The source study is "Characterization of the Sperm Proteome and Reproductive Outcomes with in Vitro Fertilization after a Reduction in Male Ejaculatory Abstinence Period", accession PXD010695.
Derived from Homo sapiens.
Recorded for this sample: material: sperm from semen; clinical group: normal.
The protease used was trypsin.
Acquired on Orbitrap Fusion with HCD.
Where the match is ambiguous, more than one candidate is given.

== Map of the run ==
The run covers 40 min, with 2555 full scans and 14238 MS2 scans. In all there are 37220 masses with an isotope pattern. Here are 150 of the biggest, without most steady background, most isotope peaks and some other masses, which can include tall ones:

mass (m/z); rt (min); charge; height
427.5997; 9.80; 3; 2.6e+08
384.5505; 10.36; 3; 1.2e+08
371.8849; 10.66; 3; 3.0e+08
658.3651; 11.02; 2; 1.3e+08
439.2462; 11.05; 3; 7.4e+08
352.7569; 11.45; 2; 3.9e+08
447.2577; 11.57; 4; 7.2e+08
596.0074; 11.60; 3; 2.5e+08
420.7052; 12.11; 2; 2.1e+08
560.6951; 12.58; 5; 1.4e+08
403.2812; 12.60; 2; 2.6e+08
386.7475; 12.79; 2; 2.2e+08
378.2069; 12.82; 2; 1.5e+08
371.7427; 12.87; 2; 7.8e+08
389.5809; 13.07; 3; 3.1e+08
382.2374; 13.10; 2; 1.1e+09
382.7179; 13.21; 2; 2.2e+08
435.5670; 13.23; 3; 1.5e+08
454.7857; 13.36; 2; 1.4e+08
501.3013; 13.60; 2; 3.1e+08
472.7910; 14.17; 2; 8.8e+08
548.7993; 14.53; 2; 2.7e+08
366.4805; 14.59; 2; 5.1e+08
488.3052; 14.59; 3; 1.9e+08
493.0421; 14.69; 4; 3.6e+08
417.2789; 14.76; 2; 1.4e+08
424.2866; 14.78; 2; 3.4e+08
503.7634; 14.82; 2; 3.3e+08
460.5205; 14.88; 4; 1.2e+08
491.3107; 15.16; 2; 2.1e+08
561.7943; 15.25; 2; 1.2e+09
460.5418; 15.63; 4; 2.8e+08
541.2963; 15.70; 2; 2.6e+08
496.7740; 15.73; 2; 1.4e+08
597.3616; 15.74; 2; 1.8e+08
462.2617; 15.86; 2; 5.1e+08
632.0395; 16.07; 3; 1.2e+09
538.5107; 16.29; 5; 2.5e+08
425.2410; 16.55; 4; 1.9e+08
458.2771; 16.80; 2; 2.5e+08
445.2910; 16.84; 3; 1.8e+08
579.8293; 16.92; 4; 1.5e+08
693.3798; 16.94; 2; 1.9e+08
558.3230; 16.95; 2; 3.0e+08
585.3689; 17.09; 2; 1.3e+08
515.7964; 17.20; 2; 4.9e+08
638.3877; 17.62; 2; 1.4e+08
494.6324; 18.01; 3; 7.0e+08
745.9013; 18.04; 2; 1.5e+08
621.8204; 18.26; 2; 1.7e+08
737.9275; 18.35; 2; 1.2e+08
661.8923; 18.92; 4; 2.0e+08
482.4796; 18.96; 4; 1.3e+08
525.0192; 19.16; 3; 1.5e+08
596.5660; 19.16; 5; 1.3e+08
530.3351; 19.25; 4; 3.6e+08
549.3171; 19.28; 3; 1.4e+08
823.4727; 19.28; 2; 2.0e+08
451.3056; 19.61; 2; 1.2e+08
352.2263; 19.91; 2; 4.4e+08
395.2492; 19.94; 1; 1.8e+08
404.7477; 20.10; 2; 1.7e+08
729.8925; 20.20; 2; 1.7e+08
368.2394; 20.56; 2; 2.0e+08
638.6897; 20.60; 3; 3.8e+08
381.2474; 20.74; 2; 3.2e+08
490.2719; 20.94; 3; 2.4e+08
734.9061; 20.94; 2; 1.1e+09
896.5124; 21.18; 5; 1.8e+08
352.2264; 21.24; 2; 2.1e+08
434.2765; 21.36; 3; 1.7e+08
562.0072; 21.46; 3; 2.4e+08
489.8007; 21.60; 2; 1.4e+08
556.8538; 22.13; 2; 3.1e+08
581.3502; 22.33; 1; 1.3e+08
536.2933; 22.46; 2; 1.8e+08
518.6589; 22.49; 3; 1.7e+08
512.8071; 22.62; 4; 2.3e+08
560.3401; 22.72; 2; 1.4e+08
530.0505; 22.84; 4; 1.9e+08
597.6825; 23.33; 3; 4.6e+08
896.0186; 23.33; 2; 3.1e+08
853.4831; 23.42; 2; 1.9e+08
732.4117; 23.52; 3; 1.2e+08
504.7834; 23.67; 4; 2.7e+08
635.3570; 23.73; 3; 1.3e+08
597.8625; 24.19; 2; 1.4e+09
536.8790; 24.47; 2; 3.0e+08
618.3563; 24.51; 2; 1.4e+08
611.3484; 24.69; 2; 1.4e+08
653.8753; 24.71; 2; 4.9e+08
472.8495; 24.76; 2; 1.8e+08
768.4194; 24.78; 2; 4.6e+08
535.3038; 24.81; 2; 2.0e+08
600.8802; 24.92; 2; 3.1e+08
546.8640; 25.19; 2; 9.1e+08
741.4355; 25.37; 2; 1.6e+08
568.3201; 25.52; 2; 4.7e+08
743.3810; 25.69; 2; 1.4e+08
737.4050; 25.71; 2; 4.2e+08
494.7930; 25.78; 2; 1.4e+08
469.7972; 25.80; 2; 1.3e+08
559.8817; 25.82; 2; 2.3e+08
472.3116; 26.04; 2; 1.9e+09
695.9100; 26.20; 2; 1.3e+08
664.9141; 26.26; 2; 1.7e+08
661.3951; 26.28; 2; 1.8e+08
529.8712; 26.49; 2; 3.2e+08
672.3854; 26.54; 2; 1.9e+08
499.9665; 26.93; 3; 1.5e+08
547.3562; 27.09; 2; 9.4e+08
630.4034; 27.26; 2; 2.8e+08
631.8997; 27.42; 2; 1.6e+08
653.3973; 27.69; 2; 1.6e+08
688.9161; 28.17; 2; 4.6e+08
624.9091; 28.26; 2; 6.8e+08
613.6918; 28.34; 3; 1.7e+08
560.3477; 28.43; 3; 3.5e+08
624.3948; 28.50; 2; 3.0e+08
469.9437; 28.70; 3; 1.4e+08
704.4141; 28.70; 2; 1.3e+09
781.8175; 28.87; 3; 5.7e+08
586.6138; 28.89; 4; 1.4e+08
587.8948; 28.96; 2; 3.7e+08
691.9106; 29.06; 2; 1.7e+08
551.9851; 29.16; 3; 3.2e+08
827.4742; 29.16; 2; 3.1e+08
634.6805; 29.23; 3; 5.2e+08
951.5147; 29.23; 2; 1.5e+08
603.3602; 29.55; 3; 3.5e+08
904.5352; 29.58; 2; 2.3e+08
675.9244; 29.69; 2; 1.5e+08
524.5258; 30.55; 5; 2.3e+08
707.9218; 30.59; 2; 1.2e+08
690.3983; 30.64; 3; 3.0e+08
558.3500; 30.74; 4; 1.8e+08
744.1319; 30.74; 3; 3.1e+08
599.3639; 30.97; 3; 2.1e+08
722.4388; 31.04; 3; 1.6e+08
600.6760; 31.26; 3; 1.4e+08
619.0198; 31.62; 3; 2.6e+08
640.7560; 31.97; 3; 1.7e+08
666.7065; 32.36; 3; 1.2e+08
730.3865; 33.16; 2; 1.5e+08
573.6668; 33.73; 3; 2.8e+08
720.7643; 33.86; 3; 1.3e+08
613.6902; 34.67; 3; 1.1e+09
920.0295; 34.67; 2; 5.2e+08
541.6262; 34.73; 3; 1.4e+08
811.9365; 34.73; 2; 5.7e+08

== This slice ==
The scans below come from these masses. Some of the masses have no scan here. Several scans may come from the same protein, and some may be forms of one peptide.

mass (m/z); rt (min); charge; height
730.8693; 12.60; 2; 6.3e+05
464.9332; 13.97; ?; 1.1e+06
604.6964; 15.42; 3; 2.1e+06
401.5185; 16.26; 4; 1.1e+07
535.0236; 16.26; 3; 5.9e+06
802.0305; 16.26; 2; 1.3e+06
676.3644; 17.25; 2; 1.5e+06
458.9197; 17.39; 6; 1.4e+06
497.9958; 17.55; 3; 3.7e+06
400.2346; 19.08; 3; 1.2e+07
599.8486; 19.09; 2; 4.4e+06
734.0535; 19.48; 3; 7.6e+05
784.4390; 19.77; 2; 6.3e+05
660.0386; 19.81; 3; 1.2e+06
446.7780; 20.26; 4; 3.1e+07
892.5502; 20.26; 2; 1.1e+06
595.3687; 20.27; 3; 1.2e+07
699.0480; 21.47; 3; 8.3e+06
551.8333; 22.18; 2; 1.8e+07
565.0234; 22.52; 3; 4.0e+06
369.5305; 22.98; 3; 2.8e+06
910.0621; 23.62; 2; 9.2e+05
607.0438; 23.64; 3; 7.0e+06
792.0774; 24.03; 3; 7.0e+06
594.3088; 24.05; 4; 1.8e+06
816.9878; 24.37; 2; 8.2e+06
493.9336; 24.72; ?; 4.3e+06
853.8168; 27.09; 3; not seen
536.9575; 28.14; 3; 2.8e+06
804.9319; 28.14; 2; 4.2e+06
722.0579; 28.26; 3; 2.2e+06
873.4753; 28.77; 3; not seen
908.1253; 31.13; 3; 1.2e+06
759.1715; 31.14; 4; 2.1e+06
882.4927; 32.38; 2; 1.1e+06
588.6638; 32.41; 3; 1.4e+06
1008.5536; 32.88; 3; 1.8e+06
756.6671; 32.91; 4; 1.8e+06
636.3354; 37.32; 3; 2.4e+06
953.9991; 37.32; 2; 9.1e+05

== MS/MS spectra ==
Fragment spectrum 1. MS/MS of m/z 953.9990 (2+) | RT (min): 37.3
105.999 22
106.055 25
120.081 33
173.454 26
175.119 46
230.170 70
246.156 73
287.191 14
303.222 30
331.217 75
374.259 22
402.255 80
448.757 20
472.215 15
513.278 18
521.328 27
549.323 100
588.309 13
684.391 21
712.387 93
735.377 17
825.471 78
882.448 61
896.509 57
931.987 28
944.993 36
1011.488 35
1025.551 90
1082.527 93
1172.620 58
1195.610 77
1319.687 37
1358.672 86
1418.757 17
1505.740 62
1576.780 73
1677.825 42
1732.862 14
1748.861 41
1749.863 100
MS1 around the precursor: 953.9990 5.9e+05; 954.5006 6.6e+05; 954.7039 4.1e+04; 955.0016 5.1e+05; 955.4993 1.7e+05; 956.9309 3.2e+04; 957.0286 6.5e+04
Rank 1: (tmt)-TAFYLAEFFVNEAR
Est. probability: 99%
Source protein: Gamma-glutamyl hydrolase (GGH, Q92820)
Assigned peaks: immonium F (120.081), y1 (175.119), tag ion (230.170), y2 (246.156), a1 (303.222), b1 (331.217), a2 (374.259), b2 (402.255), y4-NH3 (472.215), a3 (521.328), b3 (549.323), y5 (588.309), a4 (684.391), b4 (712.387), y6 (735.377), b5 (825.471), y7 (882.448), b6 (896.509), precursor-H2O^2+ (944.993), y8 (1011.488), b7 (1025.551), y9 (1082.527), b8 (1172.620), y10 (1195.610), b9 (1319.687), y11 (1358.672), b10 (1418.757), y12 (1505.740), y13 (1576.780)

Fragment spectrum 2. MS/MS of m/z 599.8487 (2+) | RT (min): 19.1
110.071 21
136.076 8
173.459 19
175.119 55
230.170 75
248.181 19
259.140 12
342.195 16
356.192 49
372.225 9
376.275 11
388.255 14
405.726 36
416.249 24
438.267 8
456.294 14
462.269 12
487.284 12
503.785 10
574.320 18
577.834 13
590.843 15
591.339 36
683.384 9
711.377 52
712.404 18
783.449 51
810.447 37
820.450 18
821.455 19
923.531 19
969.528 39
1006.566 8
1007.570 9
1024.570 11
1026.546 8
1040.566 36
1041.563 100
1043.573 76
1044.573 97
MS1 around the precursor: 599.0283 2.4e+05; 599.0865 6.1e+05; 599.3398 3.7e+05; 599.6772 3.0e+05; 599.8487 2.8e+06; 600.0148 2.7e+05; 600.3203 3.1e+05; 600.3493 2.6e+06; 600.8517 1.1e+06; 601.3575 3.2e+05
Rank 1: (tmt)-WASHVLTR
Est. probability: 99%
Source protein: Cilia- and flagella-associated protein 45 (CFAP45, Q9UL16)
Assigned peaks: immonium H (110.071), y1 (175.119), tag ion (230.170), y2-NH3 (259.140), b4^2+ (356.192), y3-NH3 (372.225), a1 (388.255), b5^2+ (405.726), b1 (416.249), b6^2+ (462.269), b2 (487.284), b7-H2O^2+ (503.785), b3 (574.320), precursor-H2O^2+ (590.843), precursor-NH3^2+ (591.339), a4 (683.384), b4 (711.377), y6 (712.404), y7 (783.449), b5 (810.447), b6 (923.531), b7-H2O (1006.566), b7-H2O iso1 (1007.570), b7 (1024.570)

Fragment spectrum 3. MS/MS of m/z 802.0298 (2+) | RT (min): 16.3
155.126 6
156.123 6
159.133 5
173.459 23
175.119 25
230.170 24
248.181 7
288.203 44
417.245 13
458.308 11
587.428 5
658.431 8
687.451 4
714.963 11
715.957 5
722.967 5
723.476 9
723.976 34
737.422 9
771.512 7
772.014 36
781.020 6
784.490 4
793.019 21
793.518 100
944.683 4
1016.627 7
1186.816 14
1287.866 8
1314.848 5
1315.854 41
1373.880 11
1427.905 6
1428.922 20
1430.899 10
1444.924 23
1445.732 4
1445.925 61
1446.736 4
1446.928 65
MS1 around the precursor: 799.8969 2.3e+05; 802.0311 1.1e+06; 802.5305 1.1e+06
Rank 1: (tmt)-K(tmt)K(tmt)LEELR
Est. probability: 95%
Source protein: Cilia- and flagella-associated protein 45 (CFAP45, Q9UL16) (or a close relative)
Assigned peaks: y1 (175.119), tag ion (230.170), y2 (288.203), y3 (417.245), b1 (587.428), b5^2+ (658.431), precursor-H2O^2+ (793.019), precursor-NH3^2+ (793.518), b2 (944.683), y6 (1016.627), b4 (1186.816), a5 (1287.866), b5 (1315.854)

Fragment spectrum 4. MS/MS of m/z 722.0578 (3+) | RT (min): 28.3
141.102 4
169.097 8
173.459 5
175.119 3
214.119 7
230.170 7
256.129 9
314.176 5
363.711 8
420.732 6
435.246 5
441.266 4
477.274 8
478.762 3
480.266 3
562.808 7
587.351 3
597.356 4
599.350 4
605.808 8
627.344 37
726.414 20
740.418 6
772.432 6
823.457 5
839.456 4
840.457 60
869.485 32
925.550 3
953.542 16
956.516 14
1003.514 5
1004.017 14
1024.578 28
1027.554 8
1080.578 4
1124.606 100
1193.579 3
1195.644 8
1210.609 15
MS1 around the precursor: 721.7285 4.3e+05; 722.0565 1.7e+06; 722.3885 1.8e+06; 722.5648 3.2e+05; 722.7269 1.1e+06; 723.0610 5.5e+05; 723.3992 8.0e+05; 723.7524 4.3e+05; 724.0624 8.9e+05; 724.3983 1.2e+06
Rank 1: (tmt)-SYFLTIPYEEC(cam)K(tmt)R
Est. probability: 90%
Source protein: Nicotinamide riboside kinase 1 (NMRK1, Q9NWW6)
Assigned peaks: y1 (175.119), tag ion (230.170), b2 (480.266), y7^2+ (605.808), b4 (740.418), b5-H2O (823.457), y7-NH3 (1193.579), y7 (1210.609)

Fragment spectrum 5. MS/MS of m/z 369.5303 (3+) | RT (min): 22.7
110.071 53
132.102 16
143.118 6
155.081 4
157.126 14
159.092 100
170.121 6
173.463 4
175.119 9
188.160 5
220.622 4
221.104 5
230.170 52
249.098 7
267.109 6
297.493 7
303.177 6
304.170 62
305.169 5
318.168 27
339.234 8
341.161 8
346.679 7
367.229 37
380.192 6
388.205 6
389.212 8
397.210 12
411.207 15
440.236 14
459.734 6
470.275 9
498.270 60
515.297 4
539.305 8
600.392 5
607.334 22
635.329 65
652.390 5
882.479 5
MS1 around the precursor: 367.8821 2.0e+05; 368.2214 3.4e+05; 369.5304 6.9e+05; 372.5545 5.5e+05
Rank 1: (tmt)-HMHWPGI
Est. probability: 99%
Source protein: IQ domain-containing protein N (IQCN, Q9H0B3)
Assigned peaks: immonium H (110.071), y1 (132.102), internal-PG (155.081), immonium W (159.092), tag ion (230.170), b3^2+ (318.168), a1 (339.234), internal-WPG (341.161), b1 (367.229), b4^2+ (411.207), b5^2+ (459.734), a2 (470.275), b2 (498.270), a3 (607.334), b3 (635.329)

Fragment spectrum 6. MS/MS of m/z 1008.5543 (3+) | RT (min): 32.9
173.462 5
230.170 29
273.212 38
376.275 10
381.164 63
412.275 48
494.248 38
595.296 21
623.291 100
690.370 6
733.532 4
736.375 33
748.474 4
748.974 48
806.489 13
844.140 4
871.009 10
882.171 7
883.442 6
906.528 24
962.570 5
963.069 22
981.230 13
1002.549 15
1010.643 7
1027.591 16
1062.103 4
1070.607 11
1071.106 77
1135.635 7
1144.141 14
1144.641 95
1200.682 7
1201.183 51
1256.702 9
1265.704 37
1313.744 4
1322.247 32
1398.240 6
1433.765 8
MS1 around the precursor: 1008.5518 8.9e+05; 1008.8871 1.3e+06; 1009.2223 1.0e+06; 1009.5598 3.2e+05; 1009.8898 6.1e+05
Rank 1: (tmt)-C(triox)LELFSELAEDK(tmt)ENYK(tmt)K(tmt)
Est. probability: 90%
Source protein: Heat shock protein HSP 90-beta (HSP90AB1, P08238)
Assigned peaks: tag ion (230.170), y1 (376.275), b1 (381.164), b2 (494.248), a3 (595.296), b3 (623.291), y2 (733.532), b4 (736.375), y6^2+ (748.974), y7^2+ (806.489), y15^3+ (844.140), y8^2+ (871.009), b5 (883.442), y9^2+ (906.528), y10^2+ (963.069), precursor-H2O^3+ (1002.549), y4 (1010.643), y11^2+ (1027.591), y12-H2O^2+ (1062.103), y12^2+ (1071.106), y13-H2O^2+ (1135.635), y13^2+ (1144.641), y14^2+ (1201.183), y15-H2O^2+ (1256.702), y15^2+ (1265.704), y16-NH3^2+ (1313.744), y16^2+ (1322.247)

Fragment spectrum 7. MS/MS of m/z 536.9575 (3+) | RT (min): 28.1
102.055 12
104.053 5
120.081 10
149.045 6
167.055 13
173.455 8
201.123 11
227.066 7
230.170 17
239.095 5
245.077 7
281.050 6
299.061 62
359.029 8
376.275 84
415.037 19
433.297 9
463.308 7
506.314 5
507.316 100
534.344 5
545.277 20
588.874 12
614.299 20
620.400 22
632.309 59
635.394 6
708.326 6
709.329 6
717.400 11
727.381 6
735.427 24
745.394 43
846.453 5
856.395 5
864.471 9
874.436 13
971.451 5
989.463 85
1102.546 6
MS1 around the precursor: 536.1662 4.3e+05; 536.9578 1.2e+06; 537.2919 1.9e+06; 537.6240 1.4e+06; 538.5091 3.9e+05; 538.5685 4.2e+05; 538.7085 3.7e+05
Rank 1: (tmt)-EGESLEDLMK(tmt)
Est. probability: 99%
Source protein: Plastin-2 (LCP1, P13796)
Assigned peaks: immonium E (102.055), immonium M (104.053), internal-SL (201.123), internal-ED-H2O (227.066), tag ion (230.170), internal-ED (245.077), y1 (376.275), y2 (507.316), b3 (545.277), b4-H2O (614.299), y3 (620.400), b4 (632.309), a5 (717.400), b5-H2O (727.381), y4 (735.427), b5 (745.394), y5-H2O (846.453), y5 (864.471), b6 (874.436), b7-H2O (971.451), b7 (989.463), b8 (1102.546)

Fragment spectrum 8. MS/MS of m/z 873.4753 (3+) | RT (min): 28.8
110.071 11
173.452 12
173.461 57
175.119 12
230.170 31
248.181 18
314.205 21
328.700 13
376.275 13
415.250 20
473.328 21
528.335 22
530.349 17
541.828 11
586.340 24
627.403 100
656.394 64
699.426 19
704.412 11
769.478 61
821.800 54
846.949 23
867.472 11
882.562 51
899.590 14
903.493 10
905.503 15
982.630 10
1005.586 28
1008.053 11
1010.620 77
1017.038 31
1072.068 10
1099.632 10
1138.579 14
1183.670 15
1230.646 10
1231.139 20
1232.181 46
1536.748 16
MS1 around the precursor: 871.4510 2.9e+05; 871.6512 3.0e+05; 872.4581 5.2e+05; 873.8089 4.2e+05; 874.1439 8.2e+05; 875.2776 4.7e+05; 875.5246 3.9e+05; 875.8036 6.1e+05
Rank 1: (tmt)-LQDAAVVRPGFLSTAEEETLSR
Est. probability: 60%
Source protein: Alpha-ketoglutarate-dependent dioxygenase alkB homolog 7, mitochondrial (ALKBH7, Q9BT30), if the peptide is right
Assigned peaks: y1 (175.119), tag ion (230.170), b8^2+ (541.828), b3 (586.340), precursor-H2O^3+ (867.472), y19^2+ (1017.038), b18^2+ (1072.068), y21^2+ (1138.579), y14 (1536.748)

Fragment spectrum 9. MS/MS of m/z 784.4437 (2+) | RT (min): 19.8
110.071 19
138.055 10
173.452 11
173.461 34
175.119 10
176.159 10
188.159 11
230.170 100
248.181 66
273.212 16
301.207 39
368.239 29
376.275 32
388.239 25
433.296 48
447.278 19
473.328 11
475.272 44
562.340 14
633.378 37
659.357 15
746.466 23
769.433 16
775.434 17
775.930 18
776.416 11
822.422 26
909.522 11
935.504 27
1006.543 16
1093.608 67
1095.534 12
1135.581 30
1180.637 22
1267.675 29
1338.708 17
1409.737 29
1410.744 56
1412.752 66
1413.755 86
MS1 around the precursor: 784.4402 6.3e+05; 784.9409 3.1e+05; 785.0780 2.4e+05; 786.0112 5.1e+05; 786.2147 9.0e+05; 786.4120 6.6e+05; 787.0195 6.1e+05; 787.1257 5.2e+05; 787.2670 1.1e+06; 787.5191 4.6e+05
Rank 1: (tmt)-ASSPSYLAEGK(tmt)
Est. probability: 99%
Source protein: IQ domain-containing protein N (IQCN, Q9H0B3)
Assigned peaks: tag ion (230.170), a1 (273.212), b1 (301.207), y1 (376.275), b2 (388.239), y2 (433.296), a3 (447.278), b3 (475.272), y3 (562.340), y4 (633.378), b5 (659.357), y5 (746.466), precursor-H2O^2+ (775.434), precursor-NH3^2+ (775.930), b6 (822.422), y6 (909.522), b7 (935.504), b8 (1006.543), y8 (1093.608), b9 (1135.581), y9 (1180.637), y10 (1267.675)

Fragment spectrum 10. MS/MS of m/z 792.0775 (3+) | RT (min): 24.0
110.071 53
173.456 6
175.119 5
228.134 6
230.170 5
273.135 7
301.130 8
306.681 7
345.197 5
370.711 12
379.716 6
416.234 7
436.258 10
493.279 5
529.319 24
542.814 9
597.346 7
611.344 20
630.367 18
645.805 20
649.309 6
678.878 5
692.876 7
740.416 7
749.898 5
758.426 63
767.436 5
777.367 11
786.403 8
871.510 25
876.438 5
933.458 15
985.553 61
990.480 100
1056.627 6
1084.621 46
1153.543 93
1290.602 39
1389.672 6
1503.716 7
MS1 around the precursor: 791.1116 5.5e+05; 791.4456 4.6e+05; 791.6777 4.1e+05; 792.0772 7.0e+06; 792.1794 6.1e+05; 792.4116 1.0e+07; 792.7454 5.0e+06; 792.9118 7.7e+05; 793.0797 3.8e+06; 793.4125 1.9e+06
Rank 1: (tmt)-DALTQINVHYGGVQNLC(cam)SR
Est. probability: 99%
Source protein: Plasma membrane calcium-transporting ATPase 4 (ATP2B4, P23634)
Assigned peaks: immonium H (110.071), y1 (175.119), internal-IN (228.134), tag ion (230.170), internal-HY-CO (273.135), internal-HY (301.130), b1 (345.197), b2 (416.234), b3 (529.319), b9^2+ (611.344), b4 (630.367), y11^2+ (645.805), y5 (649.309), b10^2+ (692.876), b5-H2O (740.416), b12^2+ (749.898), b5 (758.426), y6 (777.367), precursor-NH3^3+ (786.403), b6 (871.510), y7 (876.438), y8 (933.458), b7 (985.553), y9 (990.480), a8 (1056.627), b8 (1084.621), y10 (1153.543), y11 (1290.602), y12 (1389.672), y13 (1503.716)

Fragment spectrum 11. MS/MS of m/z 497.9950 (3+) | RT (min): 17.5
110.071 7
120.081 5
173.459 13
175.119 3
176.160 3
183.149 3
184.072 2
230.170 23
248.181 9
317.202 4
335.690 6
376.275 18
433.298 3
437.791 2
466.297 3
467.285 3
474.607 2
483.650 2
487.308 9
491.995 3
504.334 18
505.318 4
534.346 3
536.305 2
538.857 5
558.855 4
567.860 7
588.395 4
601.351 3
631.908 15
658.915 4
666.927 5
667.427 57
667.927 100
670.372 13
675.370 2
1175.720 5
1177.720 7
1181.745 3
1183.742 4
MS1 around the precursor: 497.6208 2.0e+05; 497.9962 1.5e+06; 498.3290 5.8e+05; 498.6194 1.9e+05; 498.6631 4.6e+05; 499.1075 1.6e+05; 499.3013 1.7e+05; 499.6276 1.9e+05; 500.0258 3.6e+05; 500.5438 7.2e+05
Rank 1: (tmt)-SVTK(tmt)LEK(tmt)
Est. probability: 90%
Source protein: Tropomyosin alpha-1 chain (TPM1, P09493)
Assigned peaks: tag ion (230.170), b1 (317.202), y1 (376.275), b4^2+ (437.791), y2-H2O (487.308), precursor-H2O^3+ (491.995), y2 (505.318), y5^2+ (538.857), b6^2+ (558.855), y6^2+ (588.395)

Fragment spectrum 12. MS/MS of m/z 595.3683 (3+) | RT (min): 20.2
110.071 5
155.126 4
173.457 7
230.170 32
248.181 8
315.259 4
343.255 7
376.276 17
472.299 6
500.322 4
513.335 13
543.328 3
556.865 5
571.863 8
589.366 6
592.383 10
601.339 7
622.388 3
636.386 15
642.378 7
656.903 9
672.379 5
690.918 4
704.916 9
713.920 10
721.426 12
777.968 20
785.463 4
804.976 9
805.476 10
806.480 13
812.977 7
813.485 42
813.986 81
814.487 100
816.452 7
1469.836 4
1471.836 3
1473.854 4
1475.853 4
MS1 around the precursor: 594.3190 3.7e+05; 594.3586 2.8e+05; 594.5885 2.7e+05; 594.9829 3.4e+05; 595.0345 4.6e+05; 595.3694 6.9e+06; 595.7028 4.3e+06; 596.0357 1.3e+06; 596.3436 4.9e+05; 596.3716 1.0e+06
Rank 1: (tmt)-LEEALK(tmt)EHK(tmt)
Est. probability: 99%
Source protein: Cilia- and flagella-associated protein 52 (CFAP52, Q8N1V2)
Assigned peaks: immonium H (110.071), tag ion (230.170), a1 (315.259), b1 (343.255), y1 (376.276), b2 (472.299), y4^2+ (500.322), y2 (513.335), y5^2+ (556.865), b6^2+ (571.863), precursor-H2O^3+ (589.366), y6^2+ (592.383), b3 (601.339), b7^2+ (636.386), y3 (642.378), y7^2+ (656.903), b4 (672.379), b8^2+ (704.916), y8^2+ (721.426), b5 (785.463)

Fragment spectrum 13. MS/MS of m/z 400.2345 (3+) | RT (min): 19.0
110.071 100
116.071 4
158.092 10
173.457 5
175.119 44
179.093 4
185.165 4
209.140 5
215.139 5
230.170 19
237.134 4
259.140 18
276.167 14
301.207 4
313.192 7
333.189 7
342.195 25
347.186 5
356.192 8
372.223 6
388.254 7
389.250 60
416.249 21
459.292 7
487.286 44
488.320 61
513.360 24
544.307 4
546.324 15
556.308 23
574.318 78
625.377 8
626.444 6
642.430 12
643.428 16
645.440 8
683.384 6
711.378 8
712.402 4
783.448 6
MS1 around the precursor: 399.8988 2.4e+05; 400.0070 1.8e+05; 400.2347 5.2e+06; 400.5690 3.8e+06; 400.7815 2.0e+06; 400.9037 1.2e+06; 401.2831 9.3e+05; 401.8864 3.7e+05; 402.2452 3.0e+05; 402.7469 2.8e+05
Same neutral mass as scan 2, in a different charge state and at about the same time. The peaks in common include that scan's b1, b2, b3, b4, b4^2+, y1 and y7.
Rank 1: (tmt)-WASHVLTR
Est. probability: 99%
Source protein: Cilia- and flagella-associated protein 45 (CFAP45, Q9UL16)
Assigned peaks: immonium H (110.071), y1-NH3 (158.092), y1 (175.119), internal-HV-CO (209.140), internal-LT (215.139), tag ion (230.170), internal-HV (237.134), y2-NH3 (259.140), y2 (276.167), y5^2+ (313.192), b4-H2O^2+ (347.186), b4^2+ (356.192), y3-NH3 (372.223), a1 (388.254), y3 (389.250), b1 (416.249), a2 (459.292), b2 (487.286), y4 (488.320), a3 (546.324), b3-H2O (556.308), b3 (574.318), y5 (625.377), a4 (683.384), b4 (711.378), y7 (783.448)

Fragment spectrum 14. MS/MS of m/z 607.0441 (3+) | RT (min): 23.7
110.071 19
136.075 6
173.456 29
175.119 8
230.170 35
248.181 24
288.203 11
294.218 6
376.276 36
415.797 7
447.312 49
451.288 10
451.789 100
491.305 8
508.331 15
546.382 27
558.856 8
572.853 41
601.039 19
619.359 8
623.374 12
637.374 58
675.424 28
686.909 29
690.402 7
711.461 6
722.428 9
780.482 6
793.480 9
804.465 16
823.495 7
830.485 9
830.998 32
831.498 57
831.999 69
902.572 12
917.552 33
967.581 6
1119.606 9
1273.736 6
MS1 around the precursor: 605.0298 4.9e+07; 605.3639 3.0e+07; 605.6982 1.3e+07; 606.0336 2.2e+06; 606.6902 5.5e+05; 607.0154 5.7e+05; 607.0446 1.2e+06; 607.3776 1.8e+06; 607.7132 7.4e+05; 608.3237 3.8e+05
Rank 1: (tmt)-K(tmt)LSDLEEVAK(tmt)
Est. probability: 99%
Source protein: Cilia- and flagella-associated protein 45 (CFAP45, Q9UL16)
Assigned peaks: tag ion (230.170), b1^2+ (294.218), y1 (376.276), y2 (447.312), b4^2+ (451.789), b5^2+ (508.331), y3 (546.382), b6^2+ (572.853), precursor-H2O^3+ (601.039), b7^2+ (637.374), y4 (675.424), b8^2+ (686.909), b9^2+ (722.428), y5 (804.465), b4 (902.572), y6 (917.552), y8 (1119.606), b7 (1273.736)

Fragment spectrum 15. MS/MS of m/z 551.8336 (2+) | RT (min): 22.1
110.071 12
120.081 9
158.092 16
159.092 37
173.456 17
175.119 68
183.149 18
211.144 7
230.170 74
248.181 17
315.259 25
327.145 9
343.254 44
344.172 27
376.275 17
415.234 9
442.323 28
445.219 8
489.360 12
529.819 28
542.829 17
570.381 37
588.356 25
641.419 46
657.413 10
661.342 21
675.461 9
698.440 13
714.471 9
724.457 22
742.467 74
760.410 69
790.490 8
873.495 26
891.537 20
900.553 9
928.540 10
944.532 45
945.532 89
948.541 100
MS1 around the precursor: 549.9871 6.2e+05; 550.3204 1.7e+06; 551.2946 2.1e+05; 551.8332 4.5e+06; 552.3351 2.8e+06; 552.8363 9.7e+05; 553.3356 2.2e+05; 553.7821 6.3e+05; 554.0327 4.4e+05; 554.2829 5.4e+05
Rank 1: (tmt)-IVQATWR
Est. probability: 99%
Source protein: IQ domain-containing protein N (IQCN, Q9H0B3)
Assigned peaks: y1-NH3 (158.092), immonium W (159.092), y1 (175.119), tag ion (230.170), a1 (315.259), b1 (343.254), y2-NH3 (344.172), b2 (442.323), y3-NH3 (445.219), precursor-H2O^2+ (542.829), b3 (570.381), b4 (641.419), y5 (661.342), a5 (714.471), b5-H2O (724.457), b5 (742.467), y6 (760.410), a6 (900.553), b6 (928.540)

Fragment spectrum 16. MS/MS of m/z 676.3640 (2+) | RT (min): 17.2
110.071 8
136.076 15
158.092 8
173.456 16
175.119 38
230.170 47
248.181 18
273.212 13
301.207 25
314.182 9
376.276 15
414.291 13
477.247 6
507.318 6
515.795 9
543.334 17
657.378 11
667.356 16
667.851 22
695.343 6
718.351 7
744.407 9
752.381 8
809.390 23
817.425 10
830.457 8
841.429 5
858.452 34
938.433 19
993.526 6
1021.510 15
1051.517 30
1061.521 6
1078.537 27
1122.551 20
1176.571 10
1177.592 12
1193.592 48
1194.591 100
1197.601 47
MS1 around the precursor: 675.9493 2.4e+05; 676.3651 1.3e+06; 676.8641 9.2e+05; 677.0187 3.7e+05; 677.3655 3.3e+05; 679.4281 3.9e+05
Rank 1: (tmt)-ALENSNYGVR
Est. probability: 99%
Source protein: HEAT repeat-containing protein 5B (HEATR5B, Q9P2D3)
Assigned peaks: immonium Y (136.076), y1-NH3 (158.092), y1 (175.119), tag ion (230.170), a1 (273.212), b1 (301.207), y3-NH3 (314.182), b2 (414.291), y4-NH3 (477.247), b3 (543.334), b4 (657.378), precursor-H2O^2+ (667.356), precursor-NH3^2+ (667.851), y6 (695.343), b5 (744.407), y7 (809.390), a6 (830.457), b6-NH3 (841.429), b6 (858.452), y8 (938.433), a7 (993.526), b7 (1021.510), y9 (1051.517), b8 (1078.537)

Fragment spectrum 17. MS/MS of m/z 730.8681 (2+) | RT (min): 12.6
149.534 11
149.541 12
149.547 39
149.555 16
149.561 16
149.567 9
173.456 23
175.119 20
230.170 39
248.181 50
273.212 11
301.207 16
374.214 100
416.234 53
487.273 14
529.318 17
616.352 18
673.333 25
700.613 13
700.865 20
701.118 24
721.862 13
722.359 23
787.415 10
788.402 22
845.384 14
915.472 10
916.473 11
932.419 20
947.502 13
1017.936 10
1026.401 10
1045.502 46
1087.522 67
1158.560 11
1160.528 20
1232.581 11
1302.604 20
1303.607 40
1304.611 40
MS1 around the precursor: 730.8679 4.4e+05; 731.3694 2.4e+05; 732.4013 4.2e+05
Rank 1: (tmt)-ADLSGNQGN(deam)AAGR
Est. probability: 98%
Source protein: IQ domain-containing protein N (IQCN, Q9H0B3)
Assigned peaks: y1 (175.119), tag ion (230.170), a1 (273.212), b1 (301.207), y4 (374.214), b2 (416.234), b3 (529.318), b4 (616.352), precursor-H2O^2+ (721.862), precursor-NH3^2+ (722.359), b6 (787.415), y9 (845.384), b7 (915.472), b7 iso1 (916.473), y10 (932.419), y11 (1045.502), b9 (1087.522), b10 (1158.560), y12 (1160.528)

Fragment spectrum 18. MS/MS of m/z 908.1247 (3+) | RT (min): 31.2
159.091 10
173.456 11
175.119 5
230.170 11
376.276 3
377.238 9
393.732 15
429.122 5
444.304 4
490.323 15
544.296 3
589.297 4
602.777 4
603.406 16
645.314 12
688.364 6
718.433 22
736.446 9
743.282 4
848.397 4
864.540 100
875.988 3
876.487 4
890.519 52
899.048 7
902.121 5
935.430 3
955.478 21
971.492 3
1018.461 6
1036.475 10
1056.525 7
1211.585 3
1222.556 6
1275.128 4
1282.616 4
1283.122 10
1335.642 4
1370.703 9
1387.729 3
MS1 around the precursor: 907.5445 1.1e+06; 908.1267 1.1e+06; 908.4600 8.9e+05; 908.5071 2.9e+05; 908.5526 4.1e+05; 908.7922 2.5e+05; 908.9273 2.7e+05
Rank 1: (tmt)-AC(cam)QVC(cam)STWIGSGVVSDLNDLRR
Est. probability: 99%
Source protein: HEAT repeat-containing protein 5B (HEATR5B, Q9P2D3)
Assigned peaks: immonium W (159.091), y1 (175.119), tag ion (230.170), y6^2+ (393.732), y3 (444.304), y9^2+ (544.296), b3 (589.297), b4 (688.364), b5 (848.397), precursor-H2O^3+ (902.121), b6 (935.430), y8-NH3 (971.492), b7-H2O (1018.461), b7 (1036.475), y21^2+ (1211.585), b8 (1222.556), b9 (1335.642), y13-NH3 (1370.703), y13 (1387.729)

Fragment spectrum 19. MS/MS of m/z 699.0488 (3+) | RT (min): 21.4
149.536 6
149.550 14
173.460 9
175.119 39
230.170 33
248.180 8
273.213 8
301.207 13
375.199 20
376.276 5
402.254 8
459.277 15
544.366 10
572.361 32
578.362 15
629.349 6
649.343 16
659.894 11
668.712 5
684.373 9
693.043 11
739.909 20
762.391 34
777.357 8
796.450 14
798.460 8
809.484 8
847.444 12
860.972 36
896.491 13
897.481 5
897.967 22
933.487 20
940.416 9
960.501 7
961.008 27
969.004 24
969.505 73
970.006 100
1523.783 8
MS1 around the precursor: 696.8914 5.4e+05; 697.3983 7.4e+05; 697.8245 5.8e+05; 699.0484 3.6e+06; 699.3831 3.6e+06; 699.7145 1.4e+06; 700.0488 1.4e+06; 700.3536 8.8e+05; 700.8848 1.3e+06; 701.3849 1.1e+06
Rank 1: (tmt)-ATGLPEK(tmt)YC(cam)IEAER
Est. probability: 99%
Source protein: Cilia- and flagella-associated protein 45 (CFAP45, Q9UL16)
Assigned peaks: y1 (175.119), tag ion (230.170), a1 (273.213), b1 (301.207), y3 (375.199), b2 (402.254), b3 (459.277), a4 (544.366), b4 (572.361), b7^2+ (578.362), y8^2+ (649.343), b8^2+ (659.894), precursor-H2O^3+ (693.043), b9^2+ (739.909), y10^2+ (762.391), y6 (777.357), b10^2+ (796.450), b6 (798.460), y12^2+ (847.444), b11^2+ (860.972), b12^2+ (896.491), y13^2+ (897.967), y7 (940.416), b13^2+ (961.008), y10 (1523.783)

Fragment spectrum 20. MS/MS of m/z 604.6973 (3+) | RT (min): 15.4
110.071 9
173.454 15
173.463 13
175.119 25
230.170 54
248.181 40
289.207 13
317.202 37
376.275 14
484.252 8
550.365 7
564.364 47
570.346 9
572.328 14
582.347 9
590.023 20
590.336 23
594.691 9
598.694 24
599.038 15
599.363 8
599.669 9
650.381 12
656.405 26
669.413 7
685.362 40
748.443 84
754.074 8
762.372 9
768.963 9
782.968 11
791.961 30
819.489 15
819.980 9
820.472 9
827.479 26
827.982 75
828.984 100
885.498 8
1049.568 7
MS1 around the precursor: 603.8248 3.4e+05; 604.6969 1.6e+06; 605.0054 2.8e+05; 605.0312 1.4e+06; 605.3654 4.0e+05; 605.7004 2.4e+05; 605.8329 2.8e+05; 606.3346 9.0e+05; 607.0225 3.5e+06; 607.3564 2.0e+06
Rank 1: (tmt)-SPVGVTK(tmt)PSPQTR
Est. probability: 99%
Source protein: IQ domain-containing protein N (IQCN, Q9H0B3)
Assigned peaks: y1 (175.119), tag ion (230.170), a1 (289.207), b1 (317.202), y4-NH3 (484.252), b7^2+ (564.364), b4 (570.346), precursor-H2O^3+ (598.694), y10^2+ (650.381), b9^2+ (656.405), b5 (669.413), y6 (685.362), y12^2+ (748.443), b11^2+ (768.963), b12^2+ (819.489)

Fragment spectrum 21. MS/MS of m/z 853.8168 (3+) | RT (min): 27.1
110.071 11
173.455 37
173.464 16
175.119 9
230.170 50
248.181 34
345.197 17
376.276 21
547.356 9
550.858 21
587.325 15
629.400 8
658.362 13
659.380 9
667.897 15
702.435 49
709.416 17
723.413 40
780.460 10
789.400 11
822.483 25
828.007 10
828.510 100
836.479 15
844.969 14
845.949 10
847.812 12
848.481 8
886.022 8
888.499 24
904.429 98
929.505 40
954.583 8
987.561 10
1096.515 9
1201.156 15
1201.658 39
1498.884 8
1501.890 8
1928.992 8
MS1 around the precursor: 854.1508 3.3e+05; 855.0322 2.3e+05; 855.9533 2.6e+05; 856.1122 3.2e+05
Rank 1: (tmt)-DIEAMDPSILK(tmt)GEPATGK(tmt)
Est. probability: 90%
Source protein: Vesicle-fusing ATPase (NSF, P46459)
Assigned peaks: tag ion (230.170), b1 (345.197), y1 (376.276), b3 (587.325), b4 (658.362), y5 (702.435), b5 (789.400), y12^2+ (828.510), b11^2+ (836.479), precursor-H2O^3+ (847.812), y13^2+ (886.022), y7 (888.499), b6 (904.429), b13^2+ (929.505)

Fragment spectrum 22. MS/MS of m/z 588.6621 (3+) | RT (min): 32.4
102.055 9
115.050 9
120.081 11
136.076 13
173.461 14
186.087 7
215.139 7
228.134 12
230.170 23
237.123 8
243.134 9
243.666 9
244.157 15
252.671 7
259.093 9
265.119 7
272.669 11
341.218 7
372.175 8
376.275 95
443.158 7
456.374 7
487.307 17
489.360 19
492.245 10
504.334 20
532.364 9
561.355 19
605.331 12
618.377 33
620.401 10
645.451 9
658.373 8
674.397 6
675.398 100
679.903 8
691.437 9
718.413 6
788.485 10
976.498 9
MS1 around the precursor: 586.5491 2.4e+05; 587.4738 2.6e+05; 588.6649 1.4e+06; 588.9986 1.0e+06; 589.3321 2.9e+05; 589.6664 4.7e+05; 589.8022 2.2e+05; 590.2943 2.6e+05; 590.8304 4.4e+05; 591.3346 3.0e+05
Rank 1: YTLNILEEIGGGQK(tmt)
Est. probability: 99%
Source protein: Plastin-2 (LCP1, P13796)
Assigned peaks: immonium E (102.055), internal-GG (115.050), immonium Y (136.076), internal-GQ (186.087), internal-TL (215.139), internal-LN (228.134), tag ion (230.170), a2 (237.123), internal-LE (243.134), y2-NH3^2+ (244.157), y2^2+ (252.671), internal-EE (259.093), b2 (265.119), y3-NH3^2+ (272.669), internal-LNI (341.218), internal-LEE (372.175), y1 (376.275), y2-NH3 (487.307), b4 (492.245), y2 (504.334), y3 (561.355), b5 (605.331), y4 (618.377), y5-NH3 (658.373), y5 (675.398), b6 (718.413), y6 (788.485), b8 (976.498)

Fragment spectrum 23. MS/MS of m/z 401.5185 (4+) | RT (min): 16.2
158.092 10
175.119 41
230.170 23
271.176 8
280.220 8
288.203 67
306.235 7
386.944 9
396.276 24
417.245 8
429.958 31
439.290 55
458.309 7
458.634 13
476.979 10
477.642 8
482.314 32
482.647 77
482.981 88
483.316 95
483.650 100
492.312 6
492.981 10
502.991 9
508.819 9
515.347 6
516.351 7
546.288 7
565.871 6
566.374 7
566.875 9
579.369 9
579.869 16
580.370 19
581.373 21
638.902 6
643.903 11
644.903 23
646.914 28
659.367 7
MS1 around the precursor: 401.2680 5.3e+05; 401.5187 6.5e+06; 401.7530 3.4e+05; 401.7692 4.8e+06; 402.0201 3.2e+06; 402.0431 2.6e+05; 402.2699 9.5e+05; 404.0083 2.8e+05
The same neutral mass as scan 3, at another charge and at about the same time. Recurring here: that scan's y1, y2 and y3.
Rank 1: (tmt)-K(tmt)K(tmt)LEELR
Est. probability: 98%
Source protein: Cilia- and flagella-associated protein 45 (CFAP45, Q9UL16) (or a close relative)
Assigned peaks: y1-NH3 (158.092), y1 (175.119), tag ion (230.170), y2-NH3 (271.176), y2 (288.203), b4^3+ (396.276), y3 (417.245), b5^3+ (439.290), y6^2+ (508.819), y4 (546.288), y5 (659.367)

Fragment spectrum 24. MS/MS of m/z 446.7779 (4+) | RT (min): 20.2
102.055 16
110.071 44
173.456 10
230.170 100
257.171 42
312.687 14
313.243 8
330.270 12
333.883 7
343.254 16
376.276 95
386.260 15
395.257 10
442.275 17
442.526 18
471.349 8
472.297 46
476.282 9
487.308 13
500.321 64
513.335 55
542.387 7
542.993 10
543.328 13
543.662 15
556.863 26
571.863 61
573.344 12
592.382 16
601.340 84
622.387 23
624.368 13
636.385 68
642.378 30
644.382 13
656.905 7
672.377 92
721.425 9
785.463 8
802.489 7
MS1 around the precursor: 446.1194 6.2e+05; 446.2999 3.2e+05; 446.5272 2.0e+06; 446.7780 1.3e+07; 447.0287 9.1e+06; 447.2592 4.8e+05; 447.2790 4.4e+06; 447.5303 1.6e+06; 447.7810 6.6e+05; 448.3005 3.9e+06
The same neutral mass as scan 12, in a different charge state and at about the same time. The peaks in common include that scan's y1, y2, y3, y4^2+, y5^2+, y6^2+, y7^2+ and y8^2+.
Rank 1: (tmt)-LEEALK(tmt)EHK(tmt)
Est. probability: 99%
Source protein: Cilia- and flagella-associated protein 52 (CFAP52, Q8N1V2)
Assigned peaks: immonium E (102.055), immonium H (110.071), tag ion (230.170), y2^2+ (257.171), y3-H2O^2+ (312.687), y4^3+ (333.883), b1 (343.254), y1 (376.276), y6^3+ (395.257), precursor-H2O^4+ (442.275), precursor-NH3^4+ (442.526), internal-LK(tmt) (471.349), b2 (472.297), internal-K(tmt)E (487.308), y4^2+ (500.321), y2 (513.335), internal-ALK(tmt) (542.387), y5^2+ (556.863), b6^2+ (571.863), a3 (573.344), y6^2+ (592.382), b3 (601.340), y3-H2O (624.368), b7^2+ (636.385), y3 (642.378), a4 (644.382), y7^2+ (656.905), b4 (672.377), y8^2+ (721.425), b5 (785.463)

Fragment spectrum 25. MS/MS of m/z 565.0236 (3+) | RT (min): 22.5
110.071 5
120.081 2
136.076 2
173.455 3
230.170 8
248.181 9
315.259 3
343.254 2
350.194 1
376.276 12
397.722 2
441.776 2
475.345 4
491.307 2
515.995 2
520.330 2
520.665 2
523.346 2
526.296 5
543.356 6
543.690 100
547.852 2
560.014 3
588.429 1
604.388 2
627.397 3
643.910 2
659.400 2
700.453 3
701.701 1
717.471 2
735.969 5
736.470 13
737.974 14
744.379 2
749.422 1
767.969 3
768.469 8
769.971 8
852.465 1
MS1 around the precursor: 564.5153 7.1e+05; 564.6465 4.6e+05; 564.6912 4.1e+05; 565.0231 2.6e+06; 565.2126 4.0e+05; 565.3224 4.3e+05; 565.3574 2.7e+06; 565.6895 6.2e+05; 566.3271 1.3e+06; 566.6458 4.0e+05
Rank 1: (tmt)-LM(ox)K(tmt)EILDK(tmt)
Est. probability: 90%
Source protein: Heat shock protein HSP 90-beta (HSP90AB1, P08238) (or a close relative)
Assigned peaks: tag ion (230.170), a1 (315.259), b1 (343.254), y1 (376.276), y2 (491.307), precursor-CH4SO^3+ (543.690), y3 (604.388), b7^2+ (659.400), y4-NH3 (700.453), y4 (717.471)

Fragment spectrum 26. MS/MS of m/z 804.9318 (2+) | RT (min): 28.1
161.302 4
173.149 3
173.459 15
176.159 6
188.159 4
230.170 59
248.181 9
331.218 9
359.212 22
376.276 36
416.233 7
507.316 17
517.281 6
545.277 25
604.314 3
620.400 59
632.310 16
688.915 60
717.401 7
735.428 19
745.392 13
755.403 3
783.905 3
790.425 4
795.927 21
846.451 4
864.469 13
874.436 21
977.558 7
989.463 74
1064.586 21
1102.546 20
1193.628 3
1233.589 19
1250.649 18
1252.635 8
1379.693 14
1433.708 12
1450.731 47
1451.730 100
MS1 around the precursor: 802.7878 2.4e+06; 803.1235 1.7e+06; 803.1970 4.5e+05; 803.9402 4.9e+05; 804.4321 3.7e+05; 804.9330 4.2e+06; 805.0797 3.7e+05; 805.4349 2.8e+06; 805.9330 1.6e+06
Same neutral mass as scan 7, in a different charge state and at about the same time. Shared peaks include that scan's b6, b7, b8, y1, y2, y3, y4 and y5.
Rank 1: (tmt)-EGESLEDLMK(tmt)
Est. probability: 99%
Source protein: Plastin-2 (LCP1, P13796)
Assigned peaks: tag ion (230.170), a1 (331.218), b1 (359.212), y1 (376.276), b2 (416.233), y2 (507.316), a3 (517.281), b3 (545.277), a4 (604.314), y3 (620.400), b4 (632.310), a5 (717.401), y4 (735.428), b5 (745.392), precursor-H2O^2+ (795.927), y5-H2O (846.451), y5 (864.469), b6 (874.436), y6 (977.558), b7 (989.463), y7 (1064.586), b8 (1102.546), y8 (1193.628), b9 (1233.589), y9 (1250.649)

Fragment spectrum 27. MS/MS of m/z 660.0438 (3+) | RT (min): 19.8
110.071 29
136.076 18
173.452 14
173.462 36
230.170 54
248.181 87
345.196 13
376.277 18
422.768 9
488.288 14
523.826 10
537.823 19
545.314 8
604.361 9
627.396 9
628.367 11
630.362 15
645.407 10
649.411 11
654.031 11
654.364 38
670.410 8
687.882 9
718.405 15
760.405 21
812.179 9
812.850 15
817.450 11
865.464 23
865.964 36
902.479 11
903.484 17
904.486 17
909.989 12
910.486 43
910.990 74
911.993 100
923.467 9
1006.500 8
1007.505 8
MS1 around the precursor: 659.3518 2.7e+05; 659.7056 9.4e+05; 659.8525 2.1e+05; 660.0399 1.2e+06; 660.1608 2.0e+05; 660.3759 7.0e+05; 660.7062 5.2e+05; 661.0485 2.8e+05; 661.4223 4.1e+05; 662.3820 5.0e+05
Rank 1: (tmt)-QK(tmt)EMVWNNNK(tmt)
Est. probability: 90%
Source protein: Cilia- and flagella-associated protein 45 (CFAP45, Q9UL16)
Assigned peaks: tag ion (230.170), y1 (376.277), b3^2+ (422.768), b4^2+ (488.288), b5^2+ (537.823), y3 (604.361), precursor-NH3^3+ (654.364), b7^2+ (687.882), y4 (718.405), y5 (904.486)

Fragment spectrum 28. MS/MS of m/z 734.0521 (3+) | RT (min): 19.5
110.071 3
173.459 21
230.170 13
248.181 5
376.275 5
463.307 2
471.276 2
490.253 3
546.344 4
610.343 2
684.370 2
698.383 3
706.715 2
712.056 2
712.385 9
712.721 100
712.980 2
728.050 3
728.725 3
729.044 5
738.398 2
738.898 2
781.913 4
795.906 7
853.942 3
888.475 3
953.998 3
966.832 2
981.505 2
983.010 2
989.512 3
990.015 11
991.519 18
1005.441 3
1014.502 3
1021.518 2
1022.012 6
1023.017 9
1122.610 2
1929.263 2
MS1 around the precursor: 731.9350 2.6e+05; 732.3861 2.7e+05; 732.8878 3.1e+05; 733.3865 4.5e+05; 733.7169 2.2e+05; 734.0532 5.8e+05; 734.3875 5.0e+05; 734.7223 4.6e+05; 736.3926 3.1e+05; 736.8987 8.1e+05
Rank 1: (tmt)-MEQEEELK(tmt)DM(ox)SK(tmt)
Est. probability: 90%
Source protein: Cilia- and flagella-associated protein 45 (CFAP45, Q9UL16)
Assigned peaks: tag ion (230.170), y1 (376.275), y2 (463.307), b2 (490.253), y3-CH4SO (546.344), y3 (610.343), precursor-CH4SO^3+ (712.721), precursor-H2O^3+ (728.050), b8^2+ (738.398), b8^2+ iso1 (738.898), b9^2+ (795.906), b6 (1005.441)

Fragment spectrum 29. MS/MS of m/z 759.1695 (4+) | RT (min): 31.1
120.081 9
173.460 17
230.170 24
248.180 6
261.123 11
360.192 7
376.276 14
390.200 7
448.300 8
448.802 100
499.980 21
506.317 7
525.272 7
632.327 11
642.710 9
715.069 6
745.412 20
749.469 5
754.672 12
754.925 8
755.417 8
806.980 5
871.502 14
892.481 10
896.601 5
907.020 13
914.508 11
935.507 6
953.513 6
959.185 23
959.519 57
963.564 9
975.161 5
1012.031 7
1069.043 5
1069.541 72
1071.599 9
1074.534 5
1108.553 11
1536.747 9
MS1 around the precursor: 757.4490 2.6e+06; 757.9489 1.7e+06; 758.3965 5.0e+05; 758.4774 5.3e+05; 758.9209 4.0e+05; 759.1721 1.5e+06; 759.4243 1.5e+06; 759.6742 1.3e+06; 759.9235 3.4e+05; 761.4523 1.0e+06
Rank 1: (tmt)-C(cam)LELFSELAEDK(tmt)EN(deam)YK(tmt)K(tmt)
Est. probability: 99%
Source protein: Heat shock protein HSP 90-beta (HSP90AB1, P08238)
Assigned peaks: immonium F (120.081), tag ion (230.170), y1 (376.276), b1 (390.200), y3^2+ (448.802), y6^3+ (499.980), y4^2+ (506.317), b3 (632.327), y10^3+ (642.710), b4 (745.412), y6^2+ (749.469), precursor-H2O^4+ (754.672), precursor-H2O^4+ iso1 (754.925), y7^2+ (806.980), y8^2+ (871.502), b5 (892.481), y3 (896.601), y9^2+ (907.020), y10^2+ (963.564), b13^2+ (1012.031), b14^2+ (1069.541), y12^2+ (1071.599), b7 (1108.553), b11 (1536.747)

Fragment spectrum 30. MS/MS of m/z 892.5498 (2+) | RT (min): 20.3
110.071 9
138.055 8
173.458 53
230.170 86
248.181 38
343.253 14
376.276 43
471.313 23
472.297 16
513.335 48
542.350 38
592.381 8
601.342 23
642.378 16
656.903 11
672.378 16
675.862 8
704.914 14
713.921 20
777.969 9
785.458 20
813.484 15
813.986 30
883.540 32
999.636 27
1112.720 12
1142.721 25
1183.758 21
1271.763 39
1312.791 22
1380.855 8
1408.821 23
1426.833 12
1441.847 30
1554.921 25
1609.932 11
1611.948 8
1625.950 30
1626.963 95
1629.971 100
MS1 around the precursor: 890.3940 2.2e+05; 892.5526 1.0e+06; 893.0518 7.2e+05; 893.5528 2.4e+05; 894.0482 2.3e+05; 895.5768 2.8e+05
The same neutral mass as scan 12, in a different charge state and at about the same time. Recurring here: scan 12's b4, b5, b8^2+, y1, y2, y3, y6^2+ and y7^2+.
Rank 1: (tmt)-LEEALK(tmt)EHK(tmt)
Est. probability: 99%
Source protein: Cilia- and flagella-associated protein 52 (CFAP52, Q8N1V2)
Assigned peaks: immonium H (110.071), tag ion (230.170), b1 (343.253), y1 (376.276), b2 (472.297), y2 (513.335), y6^2+ (592.381), b3 (601.342), y3 (642.378), y7^2+ (656.903), b4 (672.378), b8^2+ (704.914), b5 (785.458), precursor-H2O^2+ (883.540), y4 (999.636), y5 (1112.720), b6 (1142.721), y6 (1183.758), b7 (1271.763), y7 (1312.791), b8 (1408.821), y8 (1441.847)

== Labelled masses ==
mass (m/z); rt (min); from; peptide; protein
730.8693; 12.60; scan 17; (tmt)-ADLSGNQGN(deam)AAGR; IQCN
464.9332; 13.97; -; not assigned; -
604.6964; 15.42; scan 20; (tmt)-SPVGVTK(tmt)PSPQTR; IQCN
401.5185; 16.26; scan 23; (tmt)-K(tmt)K(tmt)LEELR; CFAP45 (or a close relative)
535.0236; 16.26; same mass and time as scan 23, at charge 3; (tmt)-K(tmt)K(tmt)LEELR; CFAP45 (or a close relative)
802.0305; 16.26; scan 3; (tmt)-K(tmt)K(tmt)LEELR; CFAP45 (or a close relative)
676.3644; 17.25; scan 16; (tmt)-ALENSNYGVR; HEATR5B
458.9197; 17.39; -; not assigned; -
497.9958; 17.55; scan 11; (tmt)-SVTK(tmt)LEK(tmt); TPM1
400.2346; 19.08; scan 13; (tmt)-WASHVLTR; CFAP45
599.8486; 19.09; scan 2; (tmt)-WASHVLTR; CFAP45
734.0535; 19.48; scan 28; (tmt)-MEQEEELK(tmt)DM(ox)SK(tmt); CFAP45
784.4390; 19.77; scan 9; (tmt)-ASSPSYLAEGK(tmt); IQCN
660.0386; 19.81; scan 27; (tmt)-QK(tmt)EMVWNNNK(tmt); CFAP45
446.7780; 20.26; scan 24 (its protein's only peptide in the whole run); (tmt)-LEEALK(tmt)EHK(tmt); CFAP52 (rests on one peptide)
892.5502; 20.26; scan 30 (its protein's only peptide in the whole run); (tmt)-LEEALK(tmt)EHK(tmt); CFAP52 (rests on one peptide)
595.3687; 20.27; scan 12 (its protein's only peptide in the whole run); (tmt)-LEEALK(tmt)EHK(tmt); CFAP52 (rests on one peptide)
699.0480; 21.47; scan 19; (tmt)-ATGLPEK(tmt)YC(cam)IEAER; CFAP45
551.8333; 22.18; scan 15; (tmt)-IVQATWR; IQCN
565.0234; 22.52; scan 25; (tmt)-LM(ox)K(tmt)EILDK(tmt); HSP90AB1 (or a close relative)
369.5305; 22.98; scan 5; (tmt)-HMHWPGI; IQCN
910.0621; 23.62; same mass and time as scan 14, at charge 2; (tmt)-K(tmt)LSDLEEVAK(tmt); CFAP45
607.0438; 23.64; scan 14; (tmt)-K(tmt)LSDLEEVAK(tmt); CFAP45
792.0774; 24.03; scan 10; (tmt)-DALTQINVHYGGVQNLC(cam)SR; ATP2B4
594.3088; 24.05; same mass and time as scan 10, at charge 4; (tmt)-DALTQINVHYGGVQNLC(cam)SR; ATP2B4
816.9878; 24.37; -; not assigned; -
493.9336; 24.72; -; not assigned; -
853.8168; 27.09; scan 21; (tmt)-DIEAMDPSILK(tmt)GEPATGK(tmt); NSF
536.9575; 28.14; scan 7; (tmt)-EGESLEDLMK(tmt); LCP1
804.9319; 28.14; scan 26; (tmt)-EGESLEDLMK(tmt); LCP1
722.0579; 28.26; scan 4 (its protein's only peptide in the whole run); (tmt)-SYFLTIPYEEC(cam)K(tmt)R; NMRK1 (rests on one peptide)
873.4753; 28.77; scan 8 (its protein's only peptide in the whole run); (tmt)-LQDAAVVRPGFLSTAEEETLSR (uncertain); ALKBH7, if the peptide is right (rests on one peptide)
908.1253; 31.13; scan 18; (tmt)-AC(cam)QVC(cam)STWIGSGVVSDLNDLRR; HEATR5B
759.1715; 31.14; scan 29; (tmt)-C(cam)LELFSELAEDK(tmt)EN(deam)YK(tmt)K(tmt); HSP90AB1
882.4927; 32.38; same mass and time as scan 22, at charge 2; YTLNILEEIGGGQK(tmt); LCP1
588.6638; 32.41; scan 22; YTLNILEEIGGGQK(tmt); LCP1
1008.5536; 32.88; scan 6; (tmt)-C(triox)LELFSELAEDK(tmt)ENYK(tmt)K(tmt); HSP90AB1
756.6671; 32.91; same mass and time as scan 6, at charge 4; (tmt)-C(triox)LELFSELAEDK(tmt)ENYK(tmt)K(tmt); HSP90AB1
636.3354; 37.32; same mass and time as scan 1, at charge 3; (tmt)-TAFYLAEFFVNEAR; GGH
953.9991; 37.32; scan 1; (tmt)-TAFYLAEFFVNEAR; GGH

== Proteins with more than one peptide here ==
- Scans 2, 3, 13, 14, 19, 23, 27 and 28: 6 peptides of Cilia- and flagella-associated protein 45 (CFAP45, Q9UL16). These scans cover residues 114-121, 151-170, 185-196 and 520-540 of its 551 residues. 1 of the peptides could also come from a close relative.
- Scans 5, 9, 15, 17 and 20: 5 peptides of IQ domain-containing protein N (IQCN, Q9H0B3). These scans cover residues 7-19, 484-496, 569-579, 1142-1148 and 1174-1180 of its 1180 residues.
- Scans 6, 25 and 29: 2 peptides of Heat shock protein HSP 90-beta (HSP90AB1, P08238). These scans cover residues 412-428 and 566-573 of its 724 residues. 1 of the peptides could also come from a close relative.
- Scans 7, 22 and 26: 2 peptides of Plastin-2 (LCP1, P13796). These scans cover residues 254-263 and 502-515 of its 627 residues.
- Scans 16 and 18: 2 peptides of HEAT repeat-containing protein 5B (HEATR5B, Q9P2D3). These scans cover residues 226-235 and 1366-1387 of its 2071 residues.